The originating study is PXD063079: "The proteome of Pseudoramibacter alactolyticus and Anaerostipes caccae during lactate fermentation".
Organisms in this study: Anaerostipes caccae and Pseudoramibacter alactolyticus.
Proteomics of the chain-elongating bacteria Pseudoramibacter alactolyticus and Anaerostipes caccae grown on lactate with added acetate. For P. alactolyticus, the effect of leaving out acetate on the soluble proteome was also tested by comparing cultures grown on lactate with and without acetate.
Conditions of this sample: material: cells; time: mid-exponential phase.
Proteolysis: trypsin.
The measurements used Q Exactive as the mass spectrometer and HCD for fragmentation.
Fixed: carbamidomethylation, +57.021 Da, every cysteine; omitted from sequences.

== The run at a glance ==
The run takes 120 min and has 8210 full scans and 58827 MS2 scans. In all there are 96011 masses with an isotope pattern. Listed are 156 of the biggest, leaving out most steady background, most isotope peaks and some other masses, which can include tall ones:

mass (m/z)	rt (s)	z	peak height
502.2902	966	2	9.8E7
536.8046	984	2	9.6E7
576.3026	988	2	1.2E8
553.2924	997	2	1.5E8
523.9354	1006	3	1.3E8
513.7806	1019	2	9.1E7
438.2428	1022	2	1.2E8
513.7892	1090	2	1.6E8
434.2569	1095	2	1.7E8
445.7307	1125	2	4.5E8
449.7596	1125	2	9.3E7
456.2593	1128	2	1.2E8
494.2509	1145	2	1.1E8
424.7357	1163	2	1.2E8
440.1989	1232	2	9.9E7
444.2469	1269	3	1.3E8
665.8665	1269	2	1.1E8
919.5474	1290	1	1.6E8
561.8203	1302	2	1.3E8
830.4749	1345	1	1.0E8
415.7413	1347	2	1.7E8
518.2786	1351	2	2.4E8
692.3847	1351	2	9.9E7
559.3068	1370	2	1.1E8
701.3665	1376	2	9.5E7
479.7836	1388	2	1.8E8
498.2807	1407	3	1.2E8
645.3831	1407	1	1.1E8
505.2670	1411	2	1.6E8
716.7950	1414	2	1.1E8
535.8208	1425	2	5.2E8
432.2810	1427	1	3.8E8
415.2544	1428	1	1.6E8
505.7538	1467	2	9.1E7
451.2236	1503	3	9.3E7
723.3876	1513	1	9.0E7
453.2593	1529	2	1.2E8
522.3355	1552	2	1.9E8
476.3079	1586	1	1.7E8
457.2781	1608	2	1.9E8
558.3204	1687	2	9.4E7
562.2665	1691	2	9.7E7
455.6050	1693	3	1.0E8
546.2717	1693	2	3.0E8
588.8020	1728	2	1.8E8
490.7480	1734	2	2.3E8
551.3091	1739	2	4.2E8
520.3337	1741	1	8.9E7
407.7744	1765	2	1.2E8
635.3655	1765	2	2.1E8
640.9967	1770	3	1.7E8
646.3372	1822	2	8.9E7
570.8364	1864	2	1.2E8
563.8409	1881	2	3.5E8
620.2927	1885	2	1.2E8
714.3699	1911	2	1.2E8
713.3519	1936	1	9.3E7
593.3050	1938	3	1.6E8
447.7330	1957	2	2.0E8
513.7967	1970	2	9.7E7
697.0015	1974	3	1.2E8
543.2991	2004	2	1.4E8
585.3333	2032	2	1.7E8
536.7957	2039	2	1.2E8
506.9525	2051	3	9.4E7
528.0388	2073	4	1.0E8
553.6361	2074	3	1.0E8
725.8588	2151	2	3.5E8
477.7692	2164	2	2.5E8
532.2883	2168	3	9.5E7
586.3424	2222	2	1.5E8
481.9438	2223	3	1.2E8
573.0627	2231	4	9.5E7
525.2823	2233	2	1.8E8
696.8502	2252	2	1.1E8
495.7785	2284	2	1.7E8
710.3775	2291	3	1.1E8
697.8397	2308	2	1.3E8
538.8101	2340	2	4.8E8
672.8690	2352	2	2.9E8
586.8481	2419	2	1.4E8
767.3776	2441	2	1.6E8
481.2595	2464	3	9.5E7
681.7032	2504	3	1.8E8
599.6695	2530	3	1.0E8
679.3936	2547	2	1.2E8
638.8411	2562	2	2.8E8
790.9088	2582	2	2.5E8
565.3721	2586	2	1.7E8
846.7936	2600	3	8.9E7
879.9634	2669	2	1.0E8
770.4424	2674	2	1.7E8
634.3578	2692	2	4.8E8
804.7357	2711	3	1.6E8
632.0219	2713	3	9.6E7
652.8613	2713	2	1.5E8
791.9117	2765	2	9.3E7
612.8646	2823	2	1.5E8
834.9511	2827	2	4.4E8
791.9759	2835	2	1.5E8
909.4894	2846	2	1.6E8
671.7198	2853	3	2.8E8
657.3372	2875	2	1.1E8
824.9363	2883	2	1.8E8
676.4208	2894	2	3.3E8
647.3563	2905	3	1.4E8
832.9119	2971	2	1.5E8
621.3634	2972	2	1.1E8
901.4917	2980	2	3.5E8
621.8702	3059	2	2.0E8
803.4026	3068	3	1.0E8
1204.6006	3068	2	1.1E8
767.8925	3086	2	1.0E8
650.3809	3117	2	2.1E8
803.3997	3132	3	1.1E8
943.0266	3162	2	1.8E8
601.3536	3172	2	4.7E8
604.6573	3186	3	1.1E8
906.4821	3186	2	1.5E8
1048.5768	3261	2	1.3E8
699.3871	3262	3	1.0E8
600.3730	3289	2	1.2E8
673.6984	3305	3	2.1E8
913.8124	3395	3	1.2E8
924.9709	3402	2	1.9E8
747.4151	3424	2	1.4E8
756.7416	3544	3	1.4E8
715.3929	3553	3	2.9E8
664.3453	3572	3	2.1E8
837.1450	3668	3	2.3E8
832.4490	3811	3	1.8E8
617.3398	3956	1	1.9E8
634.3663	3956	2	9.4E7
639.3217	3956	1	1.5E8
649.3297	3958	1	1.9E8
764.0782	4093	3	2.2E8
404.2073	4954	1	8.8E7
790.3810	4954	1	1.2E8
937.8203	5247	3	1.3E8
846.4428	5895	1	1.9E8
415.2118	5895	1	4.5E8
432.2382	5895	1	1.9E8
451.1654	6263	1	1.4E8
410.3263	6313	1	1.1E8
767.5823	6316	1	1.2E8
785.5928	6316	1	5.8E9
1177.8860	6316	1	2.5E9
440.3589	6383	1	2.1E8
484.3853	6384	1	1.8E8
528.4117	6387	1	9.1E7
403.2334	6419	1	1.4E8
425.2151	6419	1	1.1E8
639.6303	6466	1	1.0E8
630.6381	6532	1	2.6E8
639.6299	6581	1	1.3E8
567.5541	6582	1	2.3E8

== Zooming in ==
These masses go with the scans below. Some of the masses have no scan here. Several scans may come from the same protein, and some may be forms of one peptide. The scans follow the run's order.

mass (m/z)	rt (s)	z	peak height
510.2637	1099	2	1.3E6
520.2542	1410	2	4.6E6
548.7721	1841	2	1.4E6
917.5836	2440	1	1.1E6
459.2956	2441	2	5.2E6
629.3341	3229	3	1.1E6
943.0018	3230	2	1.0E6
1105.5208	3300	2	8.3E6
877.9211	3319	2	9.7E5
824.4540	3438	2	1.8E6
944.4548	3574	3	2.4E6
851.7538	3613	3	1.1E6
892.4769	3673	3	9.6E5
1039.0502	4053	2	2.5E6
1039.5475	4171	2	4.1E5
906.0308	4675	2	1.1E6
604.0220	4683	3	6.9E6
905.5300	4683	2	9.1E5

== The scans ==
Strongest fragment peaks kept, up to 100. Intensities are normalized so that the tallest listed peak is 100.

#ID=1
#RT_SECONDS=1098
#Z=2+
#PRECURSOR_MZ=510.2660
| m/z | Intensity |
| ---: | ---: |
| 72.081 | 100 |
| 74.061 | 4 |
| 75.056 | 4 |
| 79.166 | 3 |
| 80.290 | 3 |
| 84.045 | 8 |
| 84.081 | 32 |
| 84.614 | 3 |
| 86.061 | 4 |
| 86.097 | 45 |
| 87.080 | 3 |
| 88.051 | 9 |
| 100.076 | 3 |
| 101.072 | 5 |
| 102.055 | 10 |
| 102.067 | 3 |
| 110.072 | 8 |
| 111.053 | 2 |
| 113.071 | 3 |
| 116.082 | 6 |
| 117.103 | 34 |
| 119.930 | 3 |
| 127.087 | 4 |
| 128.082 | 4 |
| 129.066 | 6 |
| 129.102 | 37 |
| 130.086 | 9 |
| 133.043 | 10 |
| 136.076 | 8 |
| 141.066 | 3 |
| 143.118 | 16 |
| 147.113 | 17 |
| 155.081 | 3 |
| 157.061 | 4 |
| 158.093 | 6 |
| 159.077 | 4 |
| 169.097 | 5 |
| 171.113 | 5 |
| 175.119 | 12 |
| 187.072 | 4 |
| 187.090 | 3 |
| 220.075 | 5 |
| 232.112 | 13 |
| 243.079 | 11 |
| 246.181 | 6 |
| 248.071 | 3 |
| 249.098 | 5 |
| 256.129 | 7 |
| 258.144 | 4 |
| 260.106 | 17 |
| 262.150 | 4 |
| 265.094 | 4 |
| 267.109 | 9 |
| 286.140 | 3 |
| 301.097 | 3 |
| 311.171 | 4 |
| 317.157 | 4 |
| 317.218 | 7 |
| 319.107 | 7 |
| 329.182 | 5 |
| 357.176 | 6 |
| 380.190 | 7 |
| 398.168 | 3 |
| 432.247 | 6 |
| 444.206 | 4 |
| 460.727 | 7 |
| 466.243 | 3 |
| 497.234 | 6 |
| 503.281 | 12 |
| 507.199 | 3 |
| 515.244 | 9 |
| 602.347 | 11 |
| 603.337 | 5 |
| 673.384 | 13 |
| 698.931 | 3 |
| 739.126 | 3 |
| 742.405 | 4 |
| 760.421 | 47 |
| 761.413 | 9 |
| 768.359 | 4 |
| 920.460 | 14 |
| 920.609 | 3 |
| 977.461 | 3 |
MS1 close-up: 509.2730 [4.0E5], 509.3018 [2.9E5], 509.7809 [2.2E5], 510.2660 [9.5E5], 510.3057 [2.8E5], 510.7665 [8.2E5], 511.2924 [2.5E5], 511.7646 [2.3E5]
Sequences that fit: {"VCSAVADAVK": "99%"}
Protein: Malic enzyme, NAD binding domain protein (ANACAC_02022, B0MEM7, Anaerostipes caccae)
Fragment ions: 72.081 -> imm(V) | 84.081 -> imm(K-NH3) | 129.102 -> y1-H2O | 130.086 -> y1-NH3 | 133.043 -> imm(C(cam)) | 147.113 -> y1 | 232.112 -> a2 | 246.181 -> y2 | 258.144 -> internal-SAV | 260.106 -> b2 | 286.140 -> internal-VAD | 301.097 -> internal-CSA-H2O | 317.218 -> y3 | 319.107 -> internal-CSA | 329.182 -> internal-SAVA | 357.176 -> internal-AVAD | 432.247 -> y4 | 460.727 -> y9++ | 503.281 -> y5 | 602.347 -> y6 | 673.384 -> y7 | 742.405 -> y8-H2O | 760.421 -> y8 | 920.460 -> y9

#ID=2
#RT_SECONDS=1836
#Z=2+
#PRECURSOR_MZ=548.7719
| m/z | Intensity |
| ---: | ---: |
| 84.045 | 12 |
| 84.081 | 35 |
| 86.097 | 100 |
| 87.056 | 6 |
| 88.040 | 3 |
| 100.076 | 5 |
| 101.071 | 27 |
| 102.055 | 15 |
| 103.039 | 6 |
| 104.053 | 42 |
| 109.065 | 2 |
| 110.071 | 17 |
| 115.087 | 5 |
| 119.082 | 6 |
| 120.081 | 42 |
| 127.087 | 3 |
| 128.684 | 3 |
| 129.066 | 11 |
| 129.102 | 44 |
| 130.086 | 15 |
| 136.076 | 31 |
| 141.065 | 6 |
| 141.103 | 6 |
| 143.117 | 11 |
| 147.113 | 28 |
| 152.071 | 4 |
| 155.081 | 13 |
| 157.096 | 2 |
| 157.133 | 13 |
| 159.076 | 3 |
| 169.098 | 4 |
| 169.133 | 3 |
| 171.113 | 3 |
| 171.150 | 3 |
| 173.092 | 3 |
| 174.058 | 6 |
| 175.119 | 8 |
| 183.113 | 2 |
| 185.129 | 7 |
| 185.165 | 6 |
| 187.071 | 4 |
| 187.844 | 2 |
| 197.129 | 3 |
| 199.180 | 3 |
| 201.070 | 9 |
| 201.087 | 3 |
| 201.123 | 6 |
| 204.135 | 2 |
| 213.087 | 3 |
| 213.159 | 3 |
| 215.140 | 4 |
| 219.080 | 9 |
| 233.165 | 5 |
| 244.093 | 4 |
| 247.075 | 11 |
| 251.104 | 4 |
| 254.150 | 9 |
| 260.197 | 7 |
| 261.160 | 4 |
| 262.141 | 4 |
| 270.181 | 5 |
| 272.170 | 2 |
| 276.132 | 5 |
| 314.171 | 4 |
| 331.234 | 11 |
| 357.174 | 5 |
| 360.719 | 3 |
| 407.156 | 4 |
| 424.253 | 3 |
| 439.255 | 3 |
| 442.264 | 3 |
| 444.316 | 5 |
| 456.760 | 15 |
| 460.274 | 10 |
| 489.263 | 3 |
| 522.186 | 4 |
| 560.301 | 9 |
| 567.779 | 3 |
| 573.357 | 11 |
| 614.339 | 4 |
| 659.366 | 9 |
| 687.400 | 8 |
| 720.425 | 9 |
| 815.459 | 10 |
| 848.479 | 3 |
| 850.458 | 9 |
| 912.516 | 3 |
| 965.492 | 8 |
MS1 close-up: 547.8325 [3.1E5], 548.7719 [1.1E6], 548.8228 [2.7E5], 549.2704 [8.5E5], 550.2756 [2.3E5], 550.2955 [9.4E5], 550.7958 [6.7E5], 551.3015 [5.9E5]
Sequences that fit: {"MDYNELALK": "99%"}
Protein: Malic enzyme, NAD binding domain protein (ANACAC_02022, B0MEM7, Anaerostipes caccae)
Fragment ions: 84.045 -> imm(E-H2O) | 84.081 -> imm(K-NH3) | 86.097 -> imm(L/I) | 87.056 -> imm(N) | 88.040 -> imm(D) | 102.055 -> imm(E) | 104.053 -> imm(M) | 129.102 -> y1-H2O | 130.086 -> y1-NH3 | 136.076 -> imm(Y) | 147.113 -> y1 | 219.080 -> a2 | 247.075 -> b2 | 260.197 -> y2 | 314.171 -> internal-ELA | 331.234 -> y3 | 357.174 -> internal-NEL | 407.156 -> internal-YNE | 444.316 -> y4 | 573.357 -> y5 | 687.400 -> y6 | 850.458 -> y7 | 965.492 -> y8

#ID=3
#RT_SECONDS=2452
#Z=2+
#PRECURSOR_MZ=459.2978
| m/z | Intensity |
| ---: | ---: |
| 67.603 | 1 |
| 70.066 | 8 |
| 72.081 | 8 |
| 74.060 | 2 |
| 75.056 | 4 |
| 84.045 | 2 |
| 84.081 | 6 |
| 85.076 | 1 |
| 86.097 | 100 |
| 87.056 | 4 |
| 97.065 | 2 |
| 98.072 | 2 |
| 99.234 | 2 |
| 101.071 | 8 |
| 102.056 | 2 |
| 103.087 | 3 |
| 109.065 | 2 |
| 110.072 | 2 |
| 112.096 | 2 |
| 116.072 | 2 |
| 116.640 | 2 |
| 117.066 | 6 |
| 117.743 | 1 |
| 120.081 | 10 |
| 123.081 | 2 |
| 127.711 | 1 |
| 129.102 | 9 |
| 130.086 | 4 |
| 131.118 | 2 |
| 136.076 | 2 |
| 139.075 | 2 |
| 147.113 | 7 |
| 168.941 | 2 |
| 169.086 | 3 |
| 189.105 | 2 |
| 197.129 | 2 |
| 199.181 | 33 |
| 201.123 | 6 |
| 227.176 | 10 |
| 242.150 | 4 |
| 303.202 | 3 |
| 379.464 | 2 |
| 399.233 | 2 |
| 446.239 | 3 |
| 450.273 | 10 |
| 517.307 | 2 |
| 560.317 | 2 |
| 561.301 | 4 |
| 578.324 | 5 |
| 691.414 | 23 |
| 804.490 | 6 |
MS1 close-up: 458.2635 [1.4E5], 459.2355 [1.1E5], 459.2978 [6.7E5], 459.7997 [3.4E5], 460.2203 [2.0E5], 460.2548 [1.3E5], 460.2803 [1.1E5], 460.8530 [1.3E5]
Sequences that fit: {"LLLQFGVK": "99%"}
Protein: Malic enzyme, NAD binding domain protein (ANACAC_02022, B0MEM7, Anaerostipes caccae)
Fragment ions: 72.081 -> imm(V) | 84.045 -> imm(Q-NH3) | 84.081 -> imm(K-NH3) | 86.097 -> imm(L/I) | 101.071 -> imm(Q) | 120.081 -> imm(F) | 129.102 -> y1-H2O | 130.086 -> y1-NH3 | 147.113 -> y1 | 199.181 -> a2 | 227.176 -> b2 | 242.150 -> internal-LQ | 303.202 -> y3 | 446.239 -> internal-LQFG | 450.273 -> y4 | 561.301 -> y5-NH3 | 578.324 -> y5 | 691.414 -> y6 | 804.490 -> y7

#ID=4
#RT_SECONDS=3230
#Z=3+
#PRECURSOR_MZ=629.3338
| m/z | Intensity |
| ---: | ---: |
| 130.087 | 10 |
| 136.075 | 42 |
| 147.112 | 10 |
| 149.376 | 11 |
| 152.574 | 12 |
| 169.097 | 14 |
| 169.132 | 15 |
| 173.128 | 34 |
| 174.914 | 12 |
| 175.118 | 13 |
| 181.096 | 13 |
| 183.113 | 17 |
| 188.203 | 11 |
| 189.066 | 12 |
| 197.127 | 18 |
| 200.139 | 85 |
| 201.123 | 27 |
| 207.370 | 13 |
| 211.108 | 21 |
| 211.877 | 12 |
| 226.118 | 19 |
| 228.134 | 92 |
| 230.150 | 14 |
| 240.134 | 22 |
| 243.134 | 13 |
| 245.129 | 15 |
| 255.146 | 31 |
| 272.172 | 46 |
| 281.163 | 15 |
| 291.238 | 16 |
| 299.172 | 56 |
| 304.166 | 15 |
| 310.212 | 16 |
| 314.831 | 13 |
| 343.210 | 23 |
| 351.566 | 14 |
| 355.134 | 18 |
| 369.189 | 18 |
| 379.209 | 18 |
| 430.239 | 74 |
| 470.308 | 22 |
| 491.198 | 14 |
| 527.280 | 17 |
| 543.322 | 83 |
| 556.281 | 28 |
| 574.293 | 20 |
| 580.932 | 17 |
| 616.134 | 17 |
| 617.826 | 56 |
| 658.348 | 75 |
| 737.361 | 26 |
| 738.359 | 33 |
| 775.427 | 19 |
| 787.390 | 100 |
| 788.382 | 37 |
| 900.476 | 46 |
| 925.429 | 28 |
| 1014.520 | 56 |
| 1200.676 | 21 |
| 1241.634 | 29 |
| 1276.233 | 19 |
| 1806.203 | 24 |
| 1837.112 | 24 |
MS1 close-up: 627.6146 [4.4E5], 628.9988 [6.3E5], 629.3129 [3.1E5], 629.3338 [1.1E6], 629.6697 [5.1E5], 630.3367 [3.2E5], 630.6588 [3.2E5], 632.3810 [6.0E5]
Sequences that fit: {"NLAPTFGGINLEDISAPR at M+1": "99%"}
Protein: Malic enzyme, NAD binding domain protein (ANACAC_02022, B0MEM7, Anaerostipes caccae)
Fragment ions: 169.097 -> internal-AP | 173.128 -> internal-IS-CO | 175.118 -> y1 | 183.113 -> internal-IS-H2O | 200.139 -> a2 | 201.123 -> internal-IS | 211.108 -> b2-NH3 | 228.134 -> b2 | 243.134 -> internal-LE | 255.146 -> y2-NH3 | 272.172 -> y2 | 281.163 -> b3-H2O | 299.172 -> b3 | 343.210 -> y3 | 430.239 -> y4 | 543.322 -> y5 | 658.348 -> y6 | 787.390 -> y7 | 900.476 -> y8 | 1014.520 -> y9 | 1241.634 -> y12

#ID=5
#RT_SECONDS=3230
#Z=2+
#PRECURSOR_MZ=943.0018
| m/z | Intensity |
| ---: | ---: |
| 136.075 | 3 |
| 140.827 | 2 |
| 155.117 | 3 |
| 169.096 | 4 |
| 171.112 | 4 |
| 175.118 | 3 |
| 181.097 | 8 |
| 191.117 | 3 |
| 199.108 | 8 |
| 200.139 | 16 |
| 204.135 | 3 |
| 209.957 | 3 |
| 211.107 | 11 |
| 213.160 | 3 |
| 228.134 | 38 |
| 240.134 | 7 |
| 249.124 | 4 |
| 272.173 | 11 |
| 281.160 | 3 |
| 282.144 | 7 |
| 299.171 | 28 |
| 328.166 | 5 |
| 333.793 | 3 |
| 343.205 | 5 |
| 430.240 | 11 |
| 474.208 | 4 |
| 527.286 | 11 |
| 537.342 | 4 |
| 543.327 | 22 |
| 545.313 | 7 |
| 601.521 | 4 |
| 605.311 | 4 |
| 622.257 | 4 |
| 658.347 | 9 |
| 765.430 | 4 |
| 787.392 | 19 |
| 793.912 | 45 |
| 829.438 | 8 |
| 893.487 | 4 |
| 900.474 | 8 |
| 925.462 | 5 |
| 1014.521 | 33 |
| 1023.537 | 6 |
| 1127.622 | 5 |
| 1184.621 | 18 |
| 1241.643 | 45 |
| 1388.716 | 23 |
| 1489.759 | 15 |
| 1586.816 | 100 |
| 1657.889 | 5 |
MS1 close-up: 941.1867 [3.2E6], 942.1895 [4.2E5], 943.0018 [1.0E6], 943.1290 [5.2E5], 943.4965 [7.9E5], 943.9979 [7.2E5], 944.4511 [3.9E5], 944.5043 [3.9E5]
Sequences that fit: {"NLAPTFGGINLEDISAPR": "90%"}
Protein: Malic enzyme, NAD binding domain protein (ANACAC_02022, B0MEM7, Anaerostipes caccae)
Fragment ions: 169.096 -> internal-AP | 171.112 -> internal-GI | 175.118 -> y1 | 181.097 -> internal-PT-H2O | 199.108 -> internal-PT | 200.139 -> a2 | 211.107 -> b2-NH3 | 228.134 -> b2 | 249.124 -> internal-TF | 272.173 -> y2 | 281.160 -> b3-H2O | 282.144 -> b3-NH3 | 299.171 -> b3 | 343.205 -> y3 | 430.240 -> y4 | 543.327 -> y5 | 658.347 -> y6 | 787.392 -> y7 | 793.912 -> y15++ | 829.438 -> y16++ | 900.474 -> y8 | 1014.521 -> y9 | 1127.622 -> y10 | 1184.621 -> y11 | 1241.643 -> y12 | 1388.716 -> y13 | 1489.759 -> y14 | 1586.816 -> y15

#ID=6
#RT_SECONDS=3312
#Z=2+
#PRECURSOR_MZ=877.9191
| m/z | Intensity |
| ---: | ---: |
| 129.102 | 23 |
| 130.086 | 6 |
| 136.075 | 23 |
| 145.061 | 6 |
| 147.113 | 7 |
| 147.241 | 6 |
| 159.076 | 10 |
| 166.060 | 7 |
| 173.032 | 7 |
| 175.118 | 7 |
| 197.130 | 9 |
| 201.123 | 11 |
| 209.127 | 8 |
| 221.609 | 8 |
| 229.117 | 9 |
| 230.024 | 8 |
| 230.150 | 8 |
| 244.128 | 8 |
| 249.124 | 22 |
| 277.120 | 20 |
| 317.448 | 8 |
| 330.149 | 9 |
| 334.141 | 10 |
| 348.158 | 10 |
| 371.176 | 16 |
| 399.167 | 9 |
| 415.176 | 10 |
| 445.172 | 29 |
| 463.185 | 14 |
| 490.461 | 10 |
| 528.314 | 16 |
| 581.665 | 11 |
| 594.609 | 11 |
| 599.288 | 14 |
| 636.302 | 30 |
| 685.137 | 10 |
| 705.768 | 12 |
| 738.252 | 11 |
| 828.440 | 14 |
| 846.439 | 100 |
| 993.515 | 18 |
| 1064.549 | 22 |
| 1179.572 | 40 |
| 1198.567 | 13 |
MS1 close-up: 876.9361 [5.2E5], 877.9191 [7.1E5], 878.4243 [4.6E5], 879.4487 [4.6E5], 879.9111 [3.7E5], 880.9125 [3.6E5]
Sequences that fit: {"EFADIDAFPICLDTK": "99%"}
Protein: Malic enzyme, NAD binding domain protein (ANACAC_02022, B0MEM7, Anaerostipes caccae)
Fragment ions: 129.102 -> y1-H2O | 130.086 -> y1-NH3 | 147.113 -> y1 | 201.123 -> internal-DI-CO | 229.117 -> internal-DI | 230.150 -> y2-H2O | 249.124 -> a2 | 277.120 -> b2 | 330.149 -> b3-H2O | 334.141 -> internal-FAD | 348.158 -> b3 | 371.176 -> internal-PIC | 445.172 -> b4-H2O | 463.185 -> b4 | 599.288 -> internal-PICLD | 636.302 -> y5 | 828.440 -> y7-H2O | 846.439 -> y7 | 993.515 -> y8 | 1064.549 -> y9 | 1179.572 -> y10

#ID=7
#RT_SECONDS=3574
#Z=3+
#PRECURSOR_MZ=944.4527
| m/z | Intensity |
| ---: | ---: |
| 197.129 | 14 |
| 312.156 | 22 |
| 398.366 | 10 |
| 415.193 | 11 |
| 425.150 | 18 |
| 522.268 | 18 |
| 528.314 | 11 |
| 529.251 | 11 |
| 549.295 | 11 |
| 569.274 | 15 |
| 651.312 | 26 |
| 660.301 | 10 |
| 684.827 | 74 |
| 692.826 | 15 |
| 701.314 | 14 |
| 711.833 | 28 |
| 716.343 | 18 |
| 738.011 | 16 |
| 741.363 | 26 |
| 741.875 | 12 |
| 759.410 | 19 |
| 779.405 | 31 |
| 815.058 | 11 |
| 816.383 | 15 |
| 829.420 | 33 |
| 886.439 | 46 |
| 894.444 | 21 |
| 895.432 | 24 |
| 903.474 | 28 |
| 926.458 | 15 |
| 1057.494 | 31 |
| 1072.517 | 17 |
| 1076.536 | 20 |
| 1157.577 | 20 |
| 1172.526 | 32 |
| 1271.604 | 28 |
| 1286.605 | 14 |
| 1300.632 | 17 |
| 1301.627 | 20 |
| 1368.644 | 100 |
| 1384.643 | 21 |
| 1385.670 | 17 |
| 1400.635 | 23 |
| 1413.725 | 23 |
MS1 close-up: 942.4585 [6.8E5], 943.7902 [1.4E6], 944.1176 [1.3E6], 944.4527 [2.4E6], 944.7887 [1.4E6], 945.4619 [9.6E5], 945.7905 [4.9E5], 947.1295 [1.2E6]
Sequences that fit: not identified

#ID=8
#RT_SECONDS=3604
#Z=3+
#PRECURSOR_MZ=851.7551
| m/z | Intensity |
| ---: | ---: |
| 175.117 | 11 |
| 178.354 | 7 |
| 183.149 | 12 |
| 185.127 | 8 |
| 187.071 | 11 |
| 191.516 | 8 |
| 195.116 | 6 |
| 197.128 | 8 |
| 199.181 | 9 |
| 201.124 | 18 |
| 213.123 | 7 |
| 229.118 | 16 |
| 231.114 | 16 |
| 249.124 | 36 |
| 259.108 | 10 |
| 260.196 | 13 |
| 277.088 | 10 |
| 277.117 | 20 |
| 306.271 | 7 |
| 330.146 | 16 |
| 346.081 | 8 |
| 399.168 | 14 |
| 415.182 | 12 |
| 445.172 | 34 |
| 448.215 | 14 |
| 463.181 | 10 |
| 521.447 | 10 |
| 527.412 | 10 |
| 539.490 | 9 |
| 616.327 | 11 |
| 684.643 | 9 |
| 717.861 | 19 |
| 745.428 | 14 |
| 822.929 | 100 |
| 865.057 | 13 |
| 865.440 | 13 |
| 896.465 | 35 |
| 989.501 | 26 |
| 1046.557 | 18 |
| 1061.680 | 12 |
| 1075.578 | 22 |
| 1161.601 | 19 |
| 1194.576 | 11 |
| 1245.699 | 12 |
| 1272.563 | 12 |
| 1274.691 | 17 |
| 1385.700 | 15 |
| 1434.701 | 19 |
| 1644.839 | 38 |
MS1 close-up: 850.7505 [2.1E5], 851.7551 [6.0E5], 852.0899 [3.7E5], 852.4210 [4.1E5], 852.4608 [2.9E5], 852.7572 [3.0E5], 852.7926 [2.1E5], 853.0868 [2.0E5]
Compared with scan 6, the neutral mass is about 798.42 Da heavier. Recurring here: scan 6's b2 and b4. Moved by the same mass: scan 6's y5 to 1434.701 (y12 here), y7 to 1644.839 (y14 here).
Sequences that fit: {"EFADIDAFPICLDTKDAEEIIK": "90%"}
Protein: Malic enzyme, NAD binding domain protein (ANACAC_02022, B0MEM7, Anaerostipes caccae)
Fragment ions: 187.071 -> internal-AD | 201.124 -> internal-DI-CO | 229.118 -> internal-DI | 249.124 -> a2 | 259.108 -> b2-H2O | 260.196 -> y2 | 277.117 -> b2 | 330.146 -> b3-H2O | 415.182 -> internal-ADID | 445.172 -> b4-H2O | 463.181 -> b4 | 717.861 -> y12++ | 822.929 -> y14++ | 896.465 -> y15++ | 989.501 -> y17++ | 1046.557 -> y9 | 1161.601 -> y10 | 1274.691 -> y11 | 1434.701 -> y12 | 1644.839 -> y14

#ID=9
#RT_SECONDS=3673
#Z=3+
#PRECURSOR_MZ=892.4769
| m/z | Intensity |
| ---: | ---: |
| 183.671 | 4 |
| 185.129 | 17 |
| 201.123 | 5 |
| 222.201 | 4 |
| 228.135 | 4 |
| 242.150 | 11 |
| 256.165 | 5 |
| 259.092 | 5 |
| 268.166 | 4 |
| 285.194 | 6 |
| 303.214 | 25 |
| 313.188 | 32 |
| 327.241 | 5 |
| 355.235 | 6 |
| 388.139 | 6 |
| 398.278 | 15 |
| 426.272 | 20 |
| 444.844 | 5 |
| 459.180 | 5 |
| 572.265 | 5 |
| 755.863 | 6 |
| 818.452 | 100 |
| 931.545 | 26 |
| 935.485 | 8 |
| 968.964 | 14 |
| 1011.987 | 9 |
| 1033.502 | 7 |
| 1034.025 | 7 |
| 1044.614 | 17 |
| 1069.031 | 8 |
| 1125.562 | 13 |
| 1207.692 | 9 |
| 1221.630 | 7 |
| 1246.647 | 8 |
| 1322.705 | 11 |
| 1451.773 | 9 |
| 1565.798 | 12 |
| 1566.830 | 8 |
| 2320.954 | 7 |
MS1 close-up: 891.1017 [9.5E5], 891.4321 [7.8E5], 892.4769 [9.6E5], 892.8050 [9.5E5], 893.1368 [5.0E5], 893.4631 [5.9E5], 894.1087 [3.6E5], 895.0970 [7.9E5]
Sequences that fit: {"AIAGIIAEEELNEDYIIPGVFDKR": "90%"}
Protein: Malic enzyme, NAD binding domain protein (ANACAC_02022, B0MEM7, Anaerostipes caccae)
Fragment ions: 185.129 -> b2 | 228.135 -> internal-LN | 242.150 -> internal-IAG | 256.165 -> b3 | 259.092 -> internal-EE | 268.166 -> internal-IPG | 285.194 -> a4 | 303.214 -> y2 | 313.188 -> b4 | 355.235 -> internal-IAGI | 398.278 -> a5 | 426.272 -> b5 | 818.452 -> y7 | 931.545 -> y8 | 1033.502 -> y17++ | 1044.614 -> y9 | 1069.031 -> y18++ | 1125.562 -> y19++ | 1207.692 -> y10 | 1322.705 -> y11 | 1451.773 -> y12 | 1565.798 -> y13

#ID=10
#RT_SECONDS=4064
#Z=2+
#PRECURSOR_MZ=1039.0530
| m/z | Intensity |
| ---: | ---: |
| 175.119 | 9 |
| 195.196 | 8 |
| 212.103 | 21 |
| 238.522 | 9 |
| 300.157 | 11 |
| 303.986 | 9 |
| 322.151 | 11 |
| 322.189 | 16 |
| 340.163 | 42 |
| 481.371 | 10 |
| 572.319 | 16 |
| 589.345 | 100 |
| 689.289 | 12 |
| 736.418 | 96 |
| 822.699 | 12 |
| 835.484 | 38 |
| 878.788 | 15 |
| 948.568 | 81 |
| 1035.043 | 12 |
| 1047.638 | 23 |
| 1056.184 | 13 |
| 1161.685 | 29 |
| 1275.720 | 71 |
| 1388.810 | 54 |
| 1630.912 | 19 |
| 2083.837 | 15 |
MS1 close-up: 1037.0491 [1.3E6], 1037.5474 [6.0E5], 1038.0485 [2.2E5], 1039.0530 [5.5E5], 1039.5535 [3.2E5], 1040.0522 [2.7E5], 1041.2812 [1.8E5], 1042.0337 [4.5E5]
Sequences that fit: {"SDFPNQINNVLVFPGIFR": "99%"}
Protein: Malic enzyme, NAD binding domain protein (ANACAC_02022, B0MEM7, Anaerostipes caccae)
Fragment ions: 175.119 -> y1 | 212.103 -> internal-PN | 322.189 -> y2 | 340.163 -> internal-PNQ | 572.319 -> y5-NH3 | 589.345 -> y5 | 689.289 -> b6 | 736.418 -> y6 | 835.484 -> y7 | 948.568 -> y8 | 1047.638 -> y9 | 1161.685 -> y10 | 1275.720 -> y11 | 1388.810 -> y12 | 1630.912 -> y14

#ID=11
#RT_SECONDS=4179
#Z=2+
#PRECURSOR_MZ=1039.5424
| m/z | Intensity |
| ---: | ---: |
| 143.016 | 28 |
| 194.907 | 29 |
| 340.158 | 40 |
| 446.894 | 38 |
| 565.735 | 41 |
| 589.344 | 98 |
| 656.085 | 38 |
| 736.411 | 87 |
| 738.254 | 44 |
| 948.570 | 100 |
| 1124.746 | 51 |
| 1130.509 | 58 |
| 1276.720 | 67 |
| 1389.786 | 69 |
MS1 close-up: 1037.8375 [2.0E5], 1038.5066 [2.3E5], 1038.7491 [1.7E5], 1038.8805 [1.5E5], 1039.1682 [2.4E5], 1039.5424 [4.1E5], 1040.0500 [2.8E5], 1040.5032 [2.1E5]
Against scan 10, the neutral mass is about 0.98 Da heavier. Shared peaks include that scan's y5, y6 and y8. Shifted by that mass: that scan's y12 to 1389.786.
Sequences that fit: {"SDFPNQIN(deam)NVLVFPGIFR": "60%", "SDFPNQINN(deam)VLVFPGIFR": "30%"}
The doubt is over which residue is modified.
Protein: Malic enzyme, NAD binding domain protein (ANACAC_02022, B0MEM7, Anaerostipes caccae)
Fragment ions under the best match: 340.158 -> internal-PNQ | 589.344 -> y5 | 736.411 -> y6 | 948.570 -> y8 | 1130.509 -> b10 | 1389.786 -> y12

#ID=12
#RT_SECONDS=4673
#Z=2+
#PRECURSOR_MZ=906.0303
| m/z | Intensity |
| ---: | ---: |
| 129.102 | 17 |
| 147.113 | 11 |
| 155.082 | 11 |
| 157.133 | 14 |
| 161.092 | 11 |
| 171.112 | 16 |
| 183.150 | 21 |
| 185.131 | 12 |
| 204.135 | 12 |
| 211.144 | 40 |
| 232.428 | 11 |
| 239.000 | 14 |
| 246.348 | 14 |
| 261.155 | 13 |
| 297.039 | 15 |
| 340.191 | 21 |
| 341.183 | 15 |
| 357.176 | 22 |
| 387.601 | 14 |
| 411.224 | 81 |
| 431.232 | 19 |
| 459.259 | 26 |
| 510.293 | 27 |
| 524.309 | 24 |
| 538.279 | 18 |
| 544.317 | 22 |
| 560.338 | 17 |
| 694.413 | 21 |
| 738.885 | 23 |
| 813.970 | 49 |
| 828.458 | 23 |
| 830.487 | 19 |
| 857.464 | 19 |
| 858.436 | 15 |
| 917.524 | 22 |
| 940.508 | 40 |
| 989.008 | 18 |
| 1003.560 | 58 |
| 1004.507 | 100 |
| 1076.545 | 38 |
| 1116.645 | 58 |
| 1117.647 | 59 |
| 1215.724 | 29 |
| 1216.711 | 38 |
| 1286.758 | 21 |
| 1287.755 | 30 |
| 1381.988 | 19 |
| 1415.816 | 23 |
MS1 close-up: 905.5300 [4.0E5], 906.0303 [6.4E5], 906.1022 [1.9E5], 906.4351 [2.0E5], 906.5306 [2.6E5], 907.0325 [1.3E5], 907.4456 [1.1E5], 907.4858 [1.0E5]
Sequences that fit: {"LAPLEAVLSTATHFVLK at M+1": "90%"}
Protein: Transcriptional regulator, AsnC family (ANACAC_02011, B0MEL6, Anaerostipes caccae)
Fragment ions: 129.102 -> y1-H2O | 147.113 -> y1 | 157.133 -> a2 | 185.131 -> b2 | 411.224 -> internal-APLE | 510.293 -> internal-PLEAV | 524.309 -> b5 | 694.413 -> b7 | 1003.560 -> y9 | 1116.645 -> y10 | 1117.647 -> y10 isotope | 1215.724 -> y11 | 1286.758 -> y12 | 1287.755 -> y12 isotope | 1415.816 -> y13

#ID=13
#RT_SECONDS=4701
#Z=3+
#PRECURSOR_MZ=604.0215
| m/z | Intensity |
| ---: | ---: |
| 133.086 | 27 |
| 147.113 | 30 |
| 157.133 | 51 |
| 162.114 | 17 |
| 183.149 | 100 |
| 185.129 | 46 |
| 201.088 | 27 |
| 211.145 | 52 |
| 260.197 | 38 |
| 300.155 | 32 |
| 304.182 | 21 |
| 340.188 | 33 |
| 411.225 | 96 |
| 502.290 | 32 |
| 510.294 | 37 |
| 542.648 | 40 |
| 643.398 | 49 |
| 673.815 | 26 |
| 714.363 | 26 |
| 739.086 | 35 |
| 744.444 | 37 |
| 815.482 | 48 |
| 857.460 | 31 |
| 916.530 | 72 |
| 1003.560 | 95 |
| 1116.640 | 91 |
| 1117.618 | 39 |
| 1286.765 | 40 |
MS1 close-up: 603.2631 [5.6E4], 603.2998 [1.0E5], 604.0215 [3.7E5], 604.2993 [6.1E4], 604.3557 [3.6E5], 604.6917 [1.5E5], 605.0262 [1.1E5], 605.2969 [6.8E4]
Sequences that fit: {"LAPLEAVLSTATHFVLK": "99%"}
Protein: Transcriptional regulator, AsnC family (ANACAC_02011, B0MEL6, Anaerostipes caccae)
Fragment ions: 147.113 -> y1 | 157.133 -> a2 | 183.149 -> internal-PL-CO | 185.129 -> b2 | 201.088 -> internal-EA | 211.145 -> internal-PL | 260.197 -> y2 | 300.155 -> internal-EAV | 340.188 -> internal-PLE | 411.225 -> internal-APLE | 502.290 -> y9++ | 510.294 -> internal-PLEAV | 542.648 -> y15+++ | 643.398 -> y5 | 744.444 -> y6 | 815.482 -> y7 | 916.530 -> y8 | 1003.560 -> y9 | 1116.640 -> y10 | 1286.765 -> y12

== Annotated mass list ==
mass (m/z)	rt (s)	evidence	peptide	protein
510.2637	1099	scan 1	VCSAVADAVK	Malic enzyme, NAD binding domain protein (B0MEM7)
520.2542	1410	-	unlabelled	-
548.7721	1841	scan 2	MDYNELALK	Malic enzyme, NAD binding domain protein (B0MEM7)
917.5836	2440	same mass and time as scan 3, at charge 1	LLLQFGVK	Malic enzyme, NAD binding domain protein (B0MEM7)
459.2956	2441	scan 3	LLLQFGVK	Malic enzyme, NAD binding domain protein (B0MEM7)
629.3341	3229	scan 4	NLAPTFGGINLEDISAPR at M+1	Malic enzyme, NAD binding domain protein (B0MEM7)
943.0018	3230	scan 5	NLAPTFGGINLEDISAPR	Malic enzyme, NAD binding domain protein (B0MEM7)
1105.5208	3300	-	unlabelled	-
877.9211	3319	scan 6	EFADIDAFPICLDTK	Malic enzyme, NAD binding domain protein (B0MEM7)
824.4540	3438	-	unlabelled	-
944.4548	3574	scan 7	unlabelled	-
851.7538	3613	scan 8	EFADIDAFPICLDTKDAEEIIK	Malic enzyme, NAD binding domain protein (B0MEM7)
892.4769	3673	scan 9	AIAGIIAEEELNEDYIIPGVFDKR	Malic enzyme, NAD binding domain protein (B0MEM7)
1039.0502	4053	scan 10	SDFPNQINNVLVFPGIFR	Malic enzyme, NAD binding domain protein (B0MEM7)
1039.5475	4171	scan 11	SDFPNQIN(deam)NVLVFPGIFR (site uncertain)	Malic enzyme, NAD binding domain protein (B0MEM7)
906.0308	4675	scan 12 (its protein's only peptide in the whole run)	LAPLEAVLSTATHFVLK at M+1	Transcriptional regulator, AsnC family (B0MEL6) (rests on one peptide)
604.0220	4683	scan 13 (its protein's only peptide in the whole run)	LAPLEAVLSTATHFVLK	Transcriptional regulator, AsnC family (B0MEL6) (rests on one peptide)
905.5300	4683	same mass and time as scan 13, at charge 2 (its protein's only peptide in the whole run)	LAPLEAVLSTATHFVLK	Transcriptional regulator, AsnC family (B0MEL6) (rests on one peptide)

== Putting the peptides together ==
- Scans 1, 2, 3, 4, 5, 6, 8, 9, 10 and 11: 8 peptides of Malic enzyme, NAD binding domain protein (ANACAC_02022, B0MEM7, Anaerostipes caccae). These scans cover residues 1-9, 97-118, 122-139, 202-209, 308-325 and 346-379 of its 384 residues.